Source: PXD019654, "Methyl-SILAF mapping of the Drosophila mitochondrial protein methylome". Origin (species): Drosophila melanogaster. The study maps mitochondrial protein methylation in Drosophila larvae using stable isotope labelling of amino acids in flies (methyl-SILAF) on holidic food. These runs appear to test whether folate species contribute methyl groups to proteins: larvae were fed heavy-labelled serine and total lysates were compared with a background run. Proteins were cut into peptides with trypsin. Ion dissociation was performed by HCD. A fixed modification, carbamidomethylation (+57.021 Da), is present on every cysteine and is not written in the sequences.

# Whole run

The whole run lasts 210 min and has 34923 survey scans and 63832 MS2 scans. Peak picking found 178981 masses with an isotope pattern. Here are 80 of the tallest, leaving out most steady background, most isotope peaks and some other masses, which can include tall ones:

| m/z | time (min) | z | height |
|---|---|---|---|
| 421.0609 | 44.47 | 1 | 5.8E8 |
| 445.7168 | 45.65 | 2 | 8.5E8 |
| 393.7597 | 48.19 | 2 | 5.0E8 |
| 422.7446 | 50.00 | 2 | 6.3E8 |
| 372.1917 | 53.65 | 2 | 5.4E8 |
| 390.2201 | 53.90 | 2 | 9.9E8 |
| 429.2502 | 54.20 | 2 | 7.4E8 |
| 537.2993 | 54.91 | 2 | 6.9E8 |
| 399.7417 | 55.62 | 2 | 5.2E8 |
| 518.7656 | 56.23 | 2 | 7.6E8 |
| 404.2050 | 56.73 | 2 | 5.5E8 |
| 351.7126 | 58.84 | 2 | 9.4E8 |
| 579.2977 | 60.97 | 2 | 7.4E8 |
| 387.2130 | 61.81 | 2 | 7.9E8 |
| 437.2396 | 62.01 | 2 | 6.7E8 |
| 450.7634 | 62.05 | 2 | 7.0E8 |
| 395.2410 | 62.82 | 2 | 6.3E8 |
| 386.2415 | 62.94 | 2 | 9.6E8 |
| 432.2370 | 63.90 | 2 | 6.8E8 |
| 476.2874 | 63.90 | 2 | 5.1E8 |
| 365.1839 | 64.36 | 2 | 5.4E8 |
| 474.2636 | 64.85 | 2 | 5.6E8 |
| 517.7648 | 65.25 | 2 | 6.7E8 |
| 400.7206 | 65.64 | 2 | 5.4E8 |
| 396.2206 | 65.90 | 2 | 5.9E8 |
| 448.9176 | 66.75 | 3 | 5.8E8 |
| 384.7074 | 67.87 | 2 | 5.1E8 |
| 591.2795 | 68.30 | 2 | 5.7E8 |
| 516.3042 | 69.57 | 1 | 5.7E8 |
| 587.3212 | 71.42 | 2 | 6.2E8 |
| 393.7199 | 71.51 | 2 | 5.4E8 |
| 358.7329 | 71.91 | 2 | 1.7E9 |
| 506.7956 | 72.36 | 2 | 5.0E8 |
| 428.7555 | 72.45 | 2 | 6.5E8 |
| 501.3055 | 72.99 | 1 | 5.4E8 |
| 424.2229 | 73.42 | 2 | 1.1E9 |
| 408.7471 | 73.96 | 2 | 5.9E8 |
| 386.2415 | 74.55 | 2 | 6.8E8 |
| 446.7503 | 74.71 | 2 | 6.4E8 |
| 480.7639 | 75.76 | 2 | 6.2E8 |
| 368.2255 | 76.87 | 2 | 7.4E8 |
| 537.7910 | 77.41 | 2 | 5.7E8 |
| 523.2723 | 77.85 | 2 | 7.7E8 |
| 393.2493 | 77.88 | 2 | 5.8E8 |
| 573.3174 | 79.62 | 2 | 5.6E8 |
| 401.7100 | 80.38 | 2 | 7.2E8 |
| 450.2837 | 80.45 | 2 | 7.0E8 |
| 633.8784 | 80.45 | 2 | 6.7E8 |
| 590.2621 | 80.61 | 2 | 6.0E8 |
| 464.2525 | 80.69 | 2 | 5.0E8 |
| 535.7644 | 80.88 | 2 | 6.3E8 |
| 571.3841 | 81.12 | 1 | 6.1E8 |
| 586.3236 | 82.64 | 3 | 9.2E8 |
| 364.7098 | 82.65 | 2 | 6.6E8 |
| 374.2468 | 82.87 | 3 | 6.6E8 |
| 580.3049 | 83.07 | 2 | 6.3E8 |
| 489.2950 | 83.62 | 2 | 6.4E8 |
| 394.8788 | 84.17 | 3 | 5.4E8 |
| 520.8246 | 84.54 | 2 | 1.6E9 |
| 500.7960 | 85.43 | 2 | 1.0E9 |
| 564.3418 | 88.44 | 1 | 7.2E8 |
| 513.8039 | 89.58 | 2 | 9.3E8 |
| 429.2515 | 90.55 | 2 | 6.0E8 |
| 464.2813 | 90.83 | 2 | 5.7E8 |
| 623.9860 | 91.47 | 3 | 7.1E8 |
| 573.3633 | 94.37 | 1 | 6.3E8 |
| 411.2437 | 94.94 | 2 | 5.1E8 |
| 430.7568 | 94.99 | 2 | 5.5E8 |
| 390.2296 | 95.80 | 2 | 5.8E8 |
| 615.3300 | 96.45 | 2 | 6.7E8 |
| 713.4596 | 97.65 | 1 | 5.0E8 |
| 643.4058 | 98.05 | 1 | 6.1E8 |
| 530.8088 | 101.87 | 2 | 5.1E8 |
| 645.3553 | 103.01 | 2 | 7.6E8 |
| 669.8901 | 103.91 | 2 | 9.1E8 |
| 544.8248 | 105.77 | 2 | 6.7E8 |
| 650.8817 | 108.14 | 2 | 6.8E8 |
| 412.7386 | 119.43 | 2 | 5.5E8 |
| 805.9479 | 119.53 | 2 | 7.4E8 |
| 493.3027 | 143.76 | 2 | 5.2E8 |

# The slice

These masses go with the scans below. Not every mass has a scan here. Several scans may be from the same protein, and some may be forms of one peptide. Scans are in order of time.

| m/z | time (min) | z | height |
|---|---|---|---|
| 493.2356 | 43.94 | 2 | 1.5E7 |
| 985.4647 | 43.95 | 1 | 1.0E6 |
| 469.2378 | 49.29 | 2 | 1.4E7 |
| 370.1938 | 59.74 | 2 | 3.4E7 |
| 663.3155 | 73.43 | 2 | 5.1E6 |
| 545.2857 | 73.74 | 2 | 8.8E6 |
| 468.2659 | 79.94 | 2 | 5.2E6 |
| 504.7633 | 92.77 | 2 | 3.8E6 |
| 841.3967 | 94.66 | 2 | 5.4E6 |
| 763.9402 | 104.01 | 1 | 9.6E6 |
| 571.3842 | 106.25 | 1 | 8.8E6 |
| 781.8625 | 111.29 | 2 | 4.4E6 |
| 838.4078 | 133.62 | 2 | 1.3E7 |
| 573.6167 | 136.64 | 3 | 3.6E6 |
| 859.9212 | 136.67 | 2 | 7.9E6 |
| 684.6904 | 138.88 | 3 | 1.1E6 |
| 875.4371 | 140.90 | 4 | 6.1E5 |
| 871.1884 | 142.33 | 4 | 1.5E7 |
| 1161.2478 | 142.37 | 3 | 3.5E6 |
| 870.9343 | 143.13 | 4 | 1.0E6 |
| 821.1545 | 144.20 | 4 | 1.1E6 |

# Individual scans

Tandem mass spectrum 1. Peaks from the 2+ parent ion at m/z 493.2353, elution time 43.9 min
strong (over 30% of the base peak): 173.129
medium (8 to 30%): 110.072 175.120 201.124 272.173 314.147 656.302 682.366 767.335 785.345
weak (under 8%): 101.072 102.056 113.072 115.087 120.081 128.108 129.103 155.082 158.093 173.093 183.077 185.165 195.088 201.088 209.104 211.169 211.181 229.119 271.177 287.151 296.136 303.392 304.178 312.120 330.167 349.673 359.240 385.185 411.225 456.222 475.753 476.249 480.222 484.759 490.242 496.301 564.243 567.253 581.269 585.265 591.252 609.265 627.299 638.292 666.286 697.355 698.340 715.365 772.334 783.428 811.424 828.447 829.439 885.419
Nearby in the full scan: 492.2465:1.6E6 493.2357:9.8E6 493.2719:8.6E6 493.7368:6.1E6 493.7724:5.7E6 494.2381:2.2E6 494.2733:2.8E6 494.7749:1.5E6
Possible sequences:
  TVEAEAAHGT, probability 0.99
Protein: Isocitrate dehydrogenase [NADP] (Idh, B7Z0E0)
Fragment assignments: 102.056 (y1-H2O); 110.072 (immonium H); 173.093 (int(EA-CO)); 173.129 (a2); 183.077 (int(EA-H2O)); 195.088 (int(HG)); 201.088 (int(EA)); 201.124 (b2); 209.104 (int(AH)); 229.119 (int(VE)); 296.136 (y3-H2O); 314.147 (y3); 330.167 (b3); 385.185 (y4); 456.222 (y5); 567.253 (y6-H2O); 585.265 (y6); 638.292 (y7-H2O); 656.302 (y7); 767.335 (y8-H2O); 785.345 (y8)

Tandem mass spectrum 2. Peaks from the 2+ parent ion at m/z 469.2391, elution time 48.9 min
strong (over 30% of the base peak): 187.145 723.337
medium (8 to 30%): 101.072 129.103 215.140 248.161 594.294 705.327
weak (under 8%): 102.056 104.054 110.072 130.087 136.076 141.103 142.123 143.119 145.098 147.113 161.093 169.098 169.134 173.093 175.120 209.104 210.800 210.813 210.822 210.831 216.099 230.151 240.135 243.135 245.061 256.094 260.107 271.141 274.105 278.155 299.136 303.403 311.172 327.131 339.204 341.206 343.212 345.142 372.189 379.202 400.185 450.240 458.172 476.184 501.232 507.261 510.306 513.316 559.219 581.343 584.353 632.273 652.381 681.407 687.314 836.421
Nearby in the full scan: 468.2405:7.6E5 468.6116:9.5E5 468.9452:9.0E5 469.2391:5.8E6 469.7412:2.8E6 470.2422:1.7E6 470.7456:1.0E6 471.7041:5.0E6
Possible sequences:
  TIESGAMTK, probability 0.99
Protein: Isocitrate dehydrogenase [NADP] (Idh, B7Z0E0)
Fragment assignments: 102.056 (immonium E); 104.054 (immonium M); 129.103 (y1-H2O); 130.087 (y1-NH3); 147.113 (y1); 187.145 (a2); 215.140 (b2); 216.099 (int(SGA)); 230.151 (y2-H2O); 243.135 (int(IE)); 248.161 (y2); 256.094 (int(ESG-H2O)); 260.107 (int(GAM)); 274.105 (int(ESG)); 345.142 (int(ESGA)); 379.202 (y3); 450.240 (y4); 507.261 (y5); 594.294 (y6); 705.327 (y7-H2O); 723.337 (y7); 836.421 (y8)

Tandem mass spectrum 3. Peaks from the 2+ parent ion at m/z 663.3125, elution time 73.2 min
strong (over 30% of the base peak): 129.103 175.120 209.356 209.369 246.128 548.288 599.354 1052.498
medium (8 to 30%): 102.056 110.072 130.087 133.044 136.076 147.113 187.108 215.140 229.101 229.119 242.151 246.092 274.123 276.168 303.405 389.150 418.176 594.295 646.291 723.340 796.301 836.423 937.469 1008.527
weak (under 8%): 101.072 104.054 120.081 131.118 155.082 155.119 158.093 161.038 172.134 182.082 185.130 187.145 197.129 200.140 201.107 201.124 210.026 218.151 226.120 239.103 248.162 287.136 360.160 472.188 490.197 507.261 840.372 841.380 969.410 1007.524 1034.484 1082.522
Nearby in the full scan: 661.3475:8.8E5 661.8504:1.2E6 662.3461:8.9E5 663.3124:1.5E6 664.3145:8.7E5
Compared with scan 2, the neutral mass is about 388.15 Da heavier. Recurring here: scan 2's y1, y2, y5, y6, y7 and y8.
Possible sequences:
  CIDTIESGAMTK, probability 0.99
Protein: Isocitrate dehydrogenase [NADP] (Idh, B7Z0E0)
Fragment assignments: 102.056 (immonium E); 104.054 (immonium M); 129.103 (y1-H2O); 130.087 (y1-NH3); 133.044 (a1); 147.113 (y1); 246.128 (a2); 248.162 (y2); 274.123 (b2); 389.150 (b3); 472.188 (b4-H2O); 490.197 (b4); 507.261 (y5); 594.295 (y6); 723.340 (y7); 836.423 (y8); 937.469 (y9); 1034.484 (y10-H2O); 1052.498 (y10)

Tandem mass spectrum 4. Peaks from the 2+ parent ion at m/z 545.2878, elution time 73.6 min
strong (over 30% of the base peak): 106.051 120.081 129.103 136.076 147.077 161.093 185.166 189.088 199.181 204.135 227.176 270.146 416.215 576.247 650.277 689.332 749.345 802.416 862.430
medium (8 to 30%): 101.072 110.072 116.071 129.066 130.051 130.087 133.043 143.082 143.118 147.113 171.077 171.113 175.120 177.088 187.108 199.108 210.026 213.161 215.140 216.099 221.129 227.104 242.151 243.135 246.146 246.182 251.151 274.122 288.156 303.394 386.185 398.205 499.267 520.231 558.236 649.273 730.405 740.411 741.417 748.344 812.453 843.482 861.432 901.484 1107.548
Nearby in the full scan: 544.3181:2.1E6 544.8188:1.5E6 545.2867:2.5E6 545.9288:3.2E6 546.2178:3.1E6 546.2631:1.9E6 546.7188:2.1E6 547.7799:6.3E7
Possible sequences:
  TSVLLCPDGK, probability 0.99
Protein: Isocitrate dehydrogenase [NADP] (Idh, B7Z0E0)
Fragment assignments: 129.103 (y1-H2O); 130.087 (y1-NH3); 133.043 (immonium C(cam)); 147.113 (y1); 161.093 (a2); 171.077 (b2-H2O); 187.108 (y2-NH3); 189.088 (b2); 204.135 (y2); 270.146 (b3-H2O); 288.156 (b3); 398.205 (y4-H2O); 416.215 (y4); 558.236 (y5-H2O); 576.247 (y5); 689.332 (y6); 802.416 (y7); 901.484 (y8)

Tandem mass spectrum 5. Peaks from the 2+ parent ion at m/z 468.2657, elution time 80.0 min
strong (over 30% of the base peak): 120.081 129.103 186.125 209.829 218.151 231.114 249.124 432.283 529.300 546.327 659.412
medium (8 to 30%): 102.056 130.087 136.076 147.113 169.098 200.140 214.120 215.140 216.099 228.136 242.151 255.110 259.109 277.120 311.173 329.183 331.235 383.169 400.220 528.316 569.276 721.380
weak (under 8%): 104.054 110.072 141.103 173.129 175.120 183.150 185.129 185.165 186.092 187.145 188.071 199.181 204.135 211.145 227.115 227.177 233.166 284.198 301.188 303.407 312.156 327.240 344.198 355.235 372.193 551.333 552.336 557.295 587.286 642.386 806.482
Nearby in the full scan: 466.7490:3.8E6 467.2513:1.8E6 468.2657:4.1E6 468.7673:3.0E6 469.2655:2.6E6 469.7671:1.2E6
Possible sequences:
  EFINTLAK, probability 0.99
Protein: Isocitrate dehydrogenase [NADP] (Idh, B7Z0E0)
Fragment assignments: 102.056 (a1); 120.081 (immonium F); 129.103 (y1-H2O); 130.087 (y1-NH3); 147.113 (y1); 185.129 (int(LA)); 187.145 (int(TL-CO)); 200.140 (y2-H2O); 215.140 (int(TL)); 216.099 (int(NT)); 218.151 (y2); 228.136 (int(IN)); 249.124 (a2); 259.109 (b2-H2O); 277.120 (b2); 311.173 (int(INT-H2O)); 329.183 (int(INT)); 331.235 (y3); 372.193 (b3-H2O); 400.220 (int(NTLA)); 432.283 (y4); 528.316 (y5-H2O); 529.300 (y5-NH3); 546.327 (y5); 587.286 (b5-H2O); 642.386 (y6-NH3); 659.412 (y6); 806.482 (y7)

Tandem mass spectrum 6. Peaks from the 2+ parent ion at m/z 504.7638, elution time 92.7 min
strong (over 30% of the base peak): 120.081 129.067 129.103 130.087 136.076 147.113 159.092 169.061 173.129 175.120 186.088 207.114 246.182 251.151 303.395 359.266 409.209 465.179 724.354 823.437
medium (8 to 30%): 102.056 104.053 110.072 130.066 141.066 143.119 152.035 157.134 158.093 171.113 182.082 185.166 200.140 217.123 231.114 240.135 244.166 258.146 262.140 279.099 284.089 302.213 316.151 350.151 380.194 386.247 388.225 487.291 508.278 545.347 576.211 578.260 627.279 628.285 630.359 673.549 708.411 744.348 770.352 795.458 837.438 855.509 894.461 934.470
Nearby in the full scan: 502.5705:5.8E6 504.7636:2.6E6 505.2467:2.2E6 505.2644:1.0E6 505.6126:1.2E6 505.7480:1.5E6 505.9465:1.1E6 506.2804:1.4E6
Possible sequences:
  GQDYWIVK, probability 0.99
Protein: RH39096p (CtsK2, A1ZAU4)
Fragment assignments: 129.103 (y1-H2O); 130.087 (y1-NH3); 136.076 (immonium Y); 147.113 (y1); 158.093 (a2); 159.092 (immonium W); 169.061 (b2-NH3); 186.088 (b2); 246.182 (y2); 284.089 (b3-NH3); 359.266 (y3); 465.179 (int(DYW)); 545.347 (y4); 578.260 (int(DYWI)); 708.411 (y5); 823.437 (y6); 934.470 (y7-NH3)
Probably mixed in: DGISEVFDK/2 at m/z 505.25, with 262.140 (y2); 409.209 (y3); 508.278 (y4); 724.354 (y6); 837.438 (y7); 894.461 (y8)

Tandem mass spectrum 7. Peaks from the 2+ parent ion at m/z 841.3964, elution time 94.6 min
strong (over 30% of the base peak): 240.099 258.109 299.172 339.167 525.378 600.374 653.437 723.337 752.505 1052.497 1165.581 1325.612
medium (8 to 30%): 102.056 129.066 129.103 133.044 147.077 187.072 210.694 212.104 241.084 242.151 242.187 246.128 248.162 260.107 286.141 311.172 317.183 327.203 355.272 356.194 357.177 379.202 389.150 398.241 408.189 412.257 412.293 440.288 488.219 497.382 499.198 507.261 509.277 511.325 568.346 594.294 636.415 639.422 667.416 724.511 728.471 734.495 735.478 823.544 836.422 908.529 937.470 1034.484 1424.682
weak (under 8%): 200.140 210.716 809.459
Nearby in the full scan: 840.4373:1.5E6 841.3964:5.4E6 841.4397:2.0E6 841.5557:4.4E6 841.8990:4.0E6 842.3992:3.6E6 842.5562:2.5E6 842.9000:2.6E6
Compared with scan 3, the neutral mass is about 356.17 Da heavier. Shared peaks include scan 3's y2, y5, y6, y7, y8, y9 and y10.
Possible sequences:
  EQVCIDTIESGAMTK, probability 0.99
Protein: Isocitrate dehydrogenase [NADP] (Idh, B7Z0E0)
Fragment assignments: 102.056 (a1); 129.103 (y1-H2O); 133.044 (immonium C(cam)); 240.099 (b2-H2O); 241.084 (b2-NH3); 248.162 (y2); 258.109 (b2); 260.107 (int(GAM)); 339.167 (b3-H2O); 357.177 (b3); 379.202 (y3); 389.150 (int(CID)); 488.219 (int(VCID)); 499.198 (b4-H2O); 507.261 (y5); 594.294 (y6); 723.337 (y7); 836.422 (y8); 937.470 (y9); 1034.484 (y10-H2O); 1052.497 (y10); 1165.581 (y11); 1325.612 (y12); 1424.682 (y13)

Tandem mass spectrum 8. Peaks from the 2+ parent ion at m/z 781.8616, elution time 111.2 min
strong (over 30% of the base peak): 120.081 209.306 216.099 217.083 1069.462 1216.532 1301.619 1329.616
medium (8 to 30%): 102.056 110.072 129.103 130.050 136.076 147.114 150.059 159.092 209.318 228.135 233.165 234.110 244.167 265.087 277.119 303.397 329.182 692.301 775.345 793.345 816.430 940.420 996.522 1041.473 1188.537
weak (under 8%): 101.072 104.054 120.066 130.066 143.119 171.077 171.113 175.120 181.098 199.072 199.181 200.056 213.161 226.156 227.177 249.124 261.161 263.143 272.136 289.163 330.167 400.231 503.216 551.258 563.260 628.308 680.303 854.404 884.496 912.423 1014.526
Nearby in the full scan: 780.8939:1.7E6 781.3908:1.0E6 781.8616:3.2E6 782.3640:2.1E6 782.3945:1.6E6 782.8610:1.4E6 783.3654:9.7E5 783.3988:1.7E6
Possible sequences:
  RDYQETFEFINT, probability 0.99
Protein: Isocitrate dehydrogenase [NADP] (Idh, B7Z0E0)
Fragment assignments: 101.072 (immonium Q); 102.056 (y1-H2O); 120.066 (y1); 120.081 (immonium F); 136.076 (immonium Y); 216.099 (y2-H2O); 217.083 (y2-NH3); 228.135 (int(IN)); 233.165 (int(FI-CO)); 234.110 (y2); 249.124 (int(TF)); 261.161 (int(FI)); 272.136 (b2); 277.119 (int(FE)); 329.182 (y3-H2O); 330.167 (y3-NH3); 563.260 (b4); 692.301 (b5); 775.345 (b6-H2O); 793.345 (b6); 854.404 (y7-NH3); 912.423 (a7); 940.420 (b7); 1041.473 (a8); 1069.462 (b8); 1188.537 (a9); 1216.532 (b9); 1301.619 (a10); 1329.616 (b10)

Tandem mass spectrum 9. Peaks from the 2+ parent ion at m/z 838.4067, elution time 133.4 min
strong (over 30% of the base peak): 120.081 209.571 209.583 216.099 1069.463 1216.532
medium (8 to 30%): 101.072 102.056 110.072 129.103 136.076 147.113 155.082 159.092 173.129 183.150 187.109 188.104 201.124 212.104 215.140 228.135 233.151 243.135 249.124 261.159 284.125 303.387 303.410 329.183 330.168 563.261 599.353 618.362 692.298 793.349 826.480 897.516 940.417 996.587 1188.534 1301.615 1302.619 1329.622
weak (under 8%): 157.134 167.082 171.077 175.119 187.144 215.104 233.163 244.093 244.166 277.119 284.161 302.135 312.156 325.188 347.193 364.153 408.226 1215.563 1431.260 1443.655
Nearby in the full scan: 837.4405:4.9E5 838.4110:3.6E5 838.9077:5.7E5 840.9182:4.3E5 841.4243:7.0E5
Compared with scan 8, this peptide measures about 113.09 Da heavier. Recurring here: scan 8's b4, b5, b6, b7, b8, b9 and b10. Moved by the same mass: scan 8's y1 to 233.151 (y2 here), y2 to 347.193 (y3 here).
Possible sequences:
  RDYQETFEFINTL, probability 0.99
Protein: Isocitrate dehydrogenase [NADP] (Idh, B7Z0E0)
Fragment assignments: 101.072 (immonium Q); 102.056 (immonium E); 120.081 (immonium F); 136.076 (immonium Y); 215.140 (y2-H2O); 233.151 (y2); 329.183 (y3-H2O); 330.168 (y3-NH3); 347.193 (y3); 563.261 (b4); 692.298 (b5); 793.349 (b6); 940.417 (b7); 1069.463 (b8); 1188.534 (a9); 1216.532 (b9); 1301.615 (a10); 1302.619 (a10 M+1); 1329.622 (b10); 1443.655 (b11)

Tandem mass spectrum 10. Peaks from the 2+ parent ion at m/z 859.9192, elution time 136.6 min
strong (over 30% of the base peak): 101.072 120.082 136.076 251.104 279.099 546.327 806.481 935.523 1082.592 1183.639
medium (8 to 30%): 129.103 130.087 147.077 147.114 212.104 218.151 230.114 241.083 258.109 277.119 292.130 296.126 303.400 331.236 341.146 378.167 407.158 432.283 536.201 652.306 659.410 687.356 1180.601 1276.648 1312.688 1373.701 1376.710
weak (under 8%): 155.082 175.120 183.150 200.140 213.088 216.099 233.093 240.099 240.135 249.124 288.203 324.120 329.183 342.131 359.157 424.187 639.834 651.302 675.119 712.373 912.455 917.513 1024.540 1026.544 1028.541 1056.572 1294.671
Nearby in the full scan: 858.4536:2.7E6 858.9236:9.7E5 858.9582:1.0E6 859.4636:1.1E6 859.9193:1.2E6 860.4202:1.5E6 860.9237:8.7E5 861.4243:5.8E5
Compared with scan 5, the neutral mass is about 783.31 Da heavier. Shared peaks include that scan's y1, y2, y3, y4, y5, y6 and y7.
Possible sequences:
  DYQETFEFINTLAK, probability 0.99
Protein: Isocitrate dehydrogenase [NADP] (Idh, B7Z0E0)
Fragment assignments: 101.072 (immonium Q); 120.082 (immonium F); 129.103 (y1-H2O); 130.087 (y1-NH3); 136.076 (immonium Y); 147.114 (y1); 200.140 (y2-H2O); 216.099 (int(NT)); 218.151 (y2); 230.114 (int(QE-CO)); 240.099 (int(QE-H2O)); 249.124 (int(TF)); 251.104 (a2); 258.109 (int(QE)); 277.119 (int(FE)); 279.099 (b2); 292.130 (int(YQ)); 329.183 (int(INT)); 331.236 (y3); 341.146 (int(QET-H2O)); 359.157 (int(QET)); 378.167 (int(ETF)); 407.158 (b3); 424.187 (int(FEF)); 432.283 (y4); 536.201 (b4); 546.327 (y5); 659.410 (y6); 806.481 (y7); 917.513 (y8-H2O); 935.523 (y8); 1082.592 (y9); 1183.639 (y10); 1294.671 (y11-H2O); 1312.688 (y11)

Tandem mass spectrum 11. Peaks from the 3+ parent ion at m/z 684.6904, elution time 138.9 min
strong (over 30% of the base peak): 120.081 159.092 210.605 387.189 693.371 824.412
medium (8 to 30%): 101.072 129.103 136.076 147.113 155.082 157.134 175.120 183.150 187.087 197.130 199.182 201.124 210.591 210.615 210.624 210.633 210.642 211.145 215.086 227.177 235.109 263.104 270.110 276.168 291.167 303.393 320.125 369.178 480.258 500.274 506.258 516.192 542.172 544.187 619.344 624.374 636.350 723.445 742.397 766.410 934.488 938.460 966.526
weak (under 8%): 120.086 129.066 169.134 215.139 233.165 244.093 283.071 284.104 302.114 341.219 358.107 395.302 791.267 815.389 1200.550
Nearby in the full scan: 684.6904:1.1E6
Possible sequences:
  VPLLSNVQDFGDFLSQSGK at M+1, probability 0.99
Protein: RH39096p (CtsK2, A1ZAU4)
Fragment assignments: 101.072 (immonium Q); 120.081 (immonium F); 129.103 (y1-H2O); 147.113 (y1); 169.134 (a2); 197.130 (b2); 291.167 (y3); 320.125 (int(DFG)); 506.258 (y5); 619.344 (y6); 624.374 (b6); 723.445 (b7); 766.410 (y7); 938.460 (y9); 966.526 (b9); 1200.550 (y11)

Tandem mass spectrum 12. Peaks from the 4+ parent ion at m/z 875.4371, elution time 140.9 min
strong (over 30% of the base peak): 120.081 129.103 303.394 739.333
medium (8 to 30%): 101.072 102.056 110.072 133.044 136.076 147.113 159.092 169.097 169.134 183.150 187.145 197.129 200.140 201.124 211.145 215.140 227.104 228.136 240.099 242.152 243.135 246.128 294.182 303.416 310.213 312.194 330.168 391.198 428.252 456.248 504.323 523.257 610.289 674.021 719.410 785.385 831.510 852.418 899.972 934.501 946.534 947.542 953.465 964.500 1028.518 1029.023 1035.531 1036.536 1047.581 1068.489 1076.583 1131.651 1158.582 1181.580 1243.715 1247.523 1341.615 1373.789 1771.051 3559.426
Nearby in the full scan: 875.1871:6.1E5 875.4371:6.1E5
Possible sequences:
  AKLDNNEPLKQFADTLEQVCIDTIESGAM(+15.99)TK at M+3, probability 0.98
Protein: Isocitrate dehydrogenase [NADP] (Idh, B7Z0E0)
Fragment assignments: 101.072 (immonium Q); 102.056 (immonium E); 120.081 (immonium F); 129.103 (y1-H2O); 133.044 (immonium C(cam)); 147.113 (y1); 200.140 (b2); 330.168 (int(DTL)); 428.252 (b4); 523.257 (y5); 610.289 (y6); 739.333 (y7); 785.385 (b7); 852.418 (y8); 899.972 (b16++); 953.465 (y9); 964.500 (b17++); 1028.518 (b18++); 1029.023 (b18++ M+1); 1068.489 (y10); 1181.580 (y11); 1341.615 (y12)

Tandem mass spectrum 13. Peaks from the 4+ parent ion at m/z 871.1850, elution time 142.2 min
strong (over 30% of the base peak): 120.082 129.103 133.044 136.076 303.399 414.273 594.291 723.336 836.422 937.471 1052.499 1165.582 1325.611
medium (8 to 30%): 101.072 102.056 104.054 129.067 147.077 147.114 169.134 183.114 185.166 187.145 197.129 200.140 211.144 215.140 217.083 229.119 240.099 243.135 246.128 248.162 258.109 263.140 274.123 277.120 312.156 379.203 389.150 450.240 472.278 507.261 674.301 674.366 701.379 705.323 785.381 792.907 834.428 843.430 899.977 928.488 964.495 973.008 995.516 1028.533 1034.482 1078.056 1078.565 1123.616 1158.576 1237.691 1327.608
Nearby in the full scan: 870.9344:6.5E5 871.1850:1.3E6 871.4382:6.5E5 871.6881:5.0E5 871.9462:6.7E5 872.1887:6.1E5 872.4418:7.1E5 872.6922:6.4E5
Possible sequences:
  AKLDNNEPLKQFADTLEQVCIDTIESGAMTK at M+2, probability 0.98
Protein: Isocitrate dehydrogenase [NADP] (Idh, B7Z0E0)
Fragment assignments: 101.072 (immonium Q); 102.056 (immonium E); 104.054 (immonium M); 120.082 (immonium F); 129.067 (int(GA)); 129.103 (y1-H2O); 133.044 (immonium C(cam)); 147.114 (y1); 183.114 (b2-NH3); 187.145 (int(TL-CO)); 197.129 (int(TL-H2O)); 200.140 (b2); 211.144 (int(PL)); 215.140 (int(TL)); 217.083 (int(DT)); 229.119 (int(LD)); 240.099 (int(EQ-H2O)); 243.135 (int(LE)); 246.128 (int(CI-CO)); 248.162 (y2); 258.109 (int(EQ)); 263.140 (b5-NH3++); 274.123 (int(CI)); 379.203 (y3); 389.150 (int(CID)); 450.240 (y4); 507.261 (y5); 594.291 (y6); 705.323 (y7-H2O); 723.336 (y7); 785.381 (b7); 792.907 (b14++); 834.428 (b15-H2O++); 836.422 (y8); 843.430 (b15++); 899.977 (b16++); 937.471 (y9); 964.495 (b17++); 995.516 (b9); 1028.533 (b18++); 1034.482 (y10-H2O); 1052.499 (y10); 1078.056 (b19++); 1078.565 (b19++ M+1); 1123.616 (b10); 1165.582 (y11); 1325.611 (y12)

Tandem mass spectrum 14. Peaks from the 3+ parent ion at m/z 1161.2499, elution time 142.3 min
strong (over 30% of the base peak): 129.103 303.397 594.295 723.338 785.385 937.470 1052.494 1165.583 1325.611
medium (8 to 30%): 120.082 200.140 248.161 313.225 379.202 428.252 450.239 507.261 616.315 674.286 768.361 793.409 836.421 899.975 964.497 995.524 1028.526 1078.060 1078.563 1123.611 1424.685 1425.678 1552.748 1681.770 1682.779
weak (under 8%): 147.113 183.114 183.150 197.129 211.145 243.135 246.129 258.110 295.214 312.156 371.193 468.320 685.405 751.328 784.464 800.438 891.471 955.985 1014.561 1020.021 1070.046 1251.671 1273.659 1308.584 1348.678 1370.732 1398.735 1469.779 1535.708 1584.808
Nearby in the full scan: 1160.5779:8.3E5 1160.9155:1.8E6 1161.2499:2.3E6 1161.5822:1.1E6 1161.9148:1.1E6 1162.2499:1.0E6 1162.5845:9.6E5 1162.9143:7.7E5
Possible sequences:
  AKLDNNEPLKQFADTLEQVCIDTIESGAMTK at M+2, probability 0.99
Protein: Isocitrate dehydrogenase [NADP] (Idh, B7Z0E0)
Fragment assignments: 120.082 (immonium F); 129.103 (y1-H2O); 147.113 (y1); 183.114 (b2-NH3); 183.150 (int(PL-CO)); 200.140 (b2); 211.145 (int(PL)); 243.135 (int(LE)); 248.161 (y2); 258.110 (int(EQ)); 295.214 (b3-H2O); 313.225 (b3); 371.193 (int(LEQ)); 379.202 (y3); 428.252 (b4); 450.239 (y4); 507.261 (y5); 594.295 (y6); 685.405 (int(PLKQFA)); 723.338 (y7); 768.361 (b7-NH3); 785.385 (b7); 836.421 (y8); 899.975 (b16++); 937.470 (y9); 955.985 (b17-NH3++); 964.497 (b17++); 995.524 (b9); 1020.021 (b18-NH3++); 1028.526 (b18++); 1052.494 (y10); 1078.060 (b19++); 1078.563 (b19++ M+1); 1123.611 (b10); 1165.583 (y11); 1251.671 (b11); 1308.584 (y12-NH3); 1325.611 (y12); 1398.735 (b12); 1424.685 (y13); 1425.678 (y13 M+1); 1469.779 (b13); 1535.708 (y14-NH3); 1552.748 (y14); 1584.808 (b14); 1681.770 (y15); 1682.779 (y15 M+1)

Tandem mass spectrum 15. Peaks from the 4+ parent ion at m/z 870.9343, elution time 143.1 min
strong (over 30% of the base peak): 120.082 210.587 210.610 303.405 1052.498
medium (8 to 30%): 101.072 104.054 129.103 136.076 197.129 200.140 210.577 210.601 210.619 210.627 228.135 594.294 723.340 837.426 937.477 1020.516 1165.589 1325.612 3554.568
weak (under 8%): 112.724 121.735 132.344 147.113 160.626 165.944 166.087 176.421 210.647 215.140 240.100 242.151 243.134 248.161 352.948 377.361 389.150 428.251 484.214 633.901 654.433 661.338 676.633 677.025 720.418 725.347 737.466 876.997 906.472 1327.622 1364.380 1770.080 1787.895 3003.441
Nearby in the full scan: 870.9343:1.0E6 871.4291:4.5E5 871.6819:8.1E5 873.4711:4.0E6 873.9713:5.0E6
Possible sequences:
  AKLDNNEPLKQFADTLEQVCIDTIESGAMTK at M+1, probability 0.60
  AKLDNN(+0.98)EPLKQFADTLEQVCIDTIESGAMTK, probability 0.15
  AKLDN(+0.98)NEPLKQFADTLEQVCIDTIESGAMTK, probability 0.10
The 1 Da shift has two readings: isotope or deamidation.
Protein: Isocitrate dehydrogenase [NADP] (Idh, B7Z0E0)
Fragment assignments for the first candidate: 101.072 (immonium Q); 104.054 (immonium M); 120.082 (immonium F); 129.103 (y1-H2O); 147.113 (y1); 200.140 (b2); 248.161 (y2); 389.150 (int(CID)); 428.251 (b4); 594.294 (y6); 723.340 (y7); 937.477 (y9); 1052.498 (y10); 1165.589 (y11); 1325.612 (y12)

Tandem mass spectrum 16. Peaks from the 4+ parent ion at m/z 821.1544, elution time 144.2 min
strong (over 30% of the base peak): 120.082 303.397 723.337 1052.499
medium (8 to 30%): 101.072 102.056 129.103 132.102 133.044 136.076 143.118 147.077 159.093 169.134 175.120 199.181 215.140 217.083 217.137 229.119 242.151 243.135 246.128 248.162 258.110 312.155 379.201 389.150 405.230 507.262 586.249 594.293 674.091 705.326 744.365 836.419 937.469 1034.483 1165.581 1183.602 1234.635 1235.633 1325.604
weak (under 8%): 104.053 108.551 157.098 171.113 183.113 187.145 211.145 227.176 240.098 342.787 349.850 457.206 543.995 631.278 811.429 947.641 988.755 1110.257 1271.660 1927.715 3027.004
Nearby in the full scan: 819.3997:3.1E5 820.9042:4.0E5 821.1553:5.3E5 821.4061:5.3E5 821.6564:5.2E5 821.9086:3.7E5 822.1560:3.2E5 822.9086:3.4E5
Possible sequences:
  LDNNEPLKQFADTLEQVCIDTIESGAMTK at M+1, probability 0.90
Protein: Isocitrate dehydrogenase [NADP] (Idh, B7Z0E0)
Fragment assignments: 101.072 (immonium Q); 102.056 (immonium E); 104.053 (immonium M); 120.082 (immonium F); 129.103 (y1-H2O); 133.044 (immonium C(cam)); 229.119 (b2); 248.162 (y2); 379.201 (y3); 389.150 (int(CID)); 457.206 (b4); 507.262 (y5); 586.249 (b5); 594.293 (y6); 705.326 (y7-H2O); 723.337 (y7); 836.419 (y8); 937.469 (y9); 1034.483 (y10-H2O); 1052.499 (y10); 1165.581 (y11); 1325.604 (y12)

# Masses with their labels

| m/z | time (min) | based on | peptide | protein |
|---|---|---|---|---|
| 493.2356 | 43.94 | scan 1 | TVEAEAAHGT | Idh |
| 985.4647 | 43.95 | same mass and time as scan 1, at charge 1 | TVEAEAAHGT | Idh |
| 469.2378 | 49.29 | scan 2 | TIESGAMTK | Idh |
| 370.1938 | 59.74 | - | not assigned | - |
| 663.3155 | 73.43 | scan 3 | CIDTIESGAMTK | Idh |
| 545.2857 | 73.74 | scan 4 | TSVLLCPDGK | Idh |
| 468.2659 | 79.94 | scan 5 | EFINTLAK | Idh |
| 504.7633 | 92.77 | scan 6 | GQDYWIVK | CtsK2 |
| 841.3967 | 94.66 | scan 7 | EQVCIDTIESGAMTK | Idh |
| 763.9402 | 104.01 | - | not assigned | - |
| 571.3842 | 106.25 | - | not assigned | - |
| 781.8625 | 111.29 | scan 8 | RDYQETFEFINT | Idh |
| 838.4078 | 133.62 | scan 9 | RDYQETFEFINTL | Idh |
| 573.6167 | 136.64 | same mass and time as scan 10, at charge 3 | DYQETFEFINTLAK | Idh |
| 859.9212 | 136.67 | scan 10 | DYQETFEFINTLAK | Idh |
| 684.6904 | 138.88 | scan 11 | VPLLSNVQDFGDFLSQSGK at M+1 | CtsK2 |
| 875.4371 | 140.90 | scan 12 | AKLDNNEPLKQFADTLEQVCIDTIESGAM(+15.99)TK at M+3 | Idh |
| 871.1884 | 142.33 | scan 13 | AKLDNNEPLKQFADTLEQVCIDTIESGAMTK at M+2 | Idh |
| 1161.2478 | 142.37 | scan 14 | AKLDNNEPLKQFADTLEQVCIDTIESGAMTK at M+2 | Idh |
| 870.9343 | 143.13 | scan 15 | AKLDNNEPLKQFADTLEQVCIDTIESGAMTK at M+1 (uncertain) | Idh |
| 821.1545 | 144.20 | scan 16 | LDNNEPLKQFADTLEQVCIDTIESGAMTK at M+1 | Idh |

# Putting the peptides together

- Scans 1, 2, 3, 4, 5, 7, 8, 9, 10, 12, 13, 14, 15 and 16: 11 peptides of Isocitrate dehydrogenase [NADP] (Idh, B7Z0E0). These scans cover residues 353-372, 405-435 and 451-465 of its 479 residues.
- Scans 6 and 11: 2 peptides of RH39096p (CtsK2, A1ZAU4). These scans cover residues 103-121 and 380-387 of its 420 residues.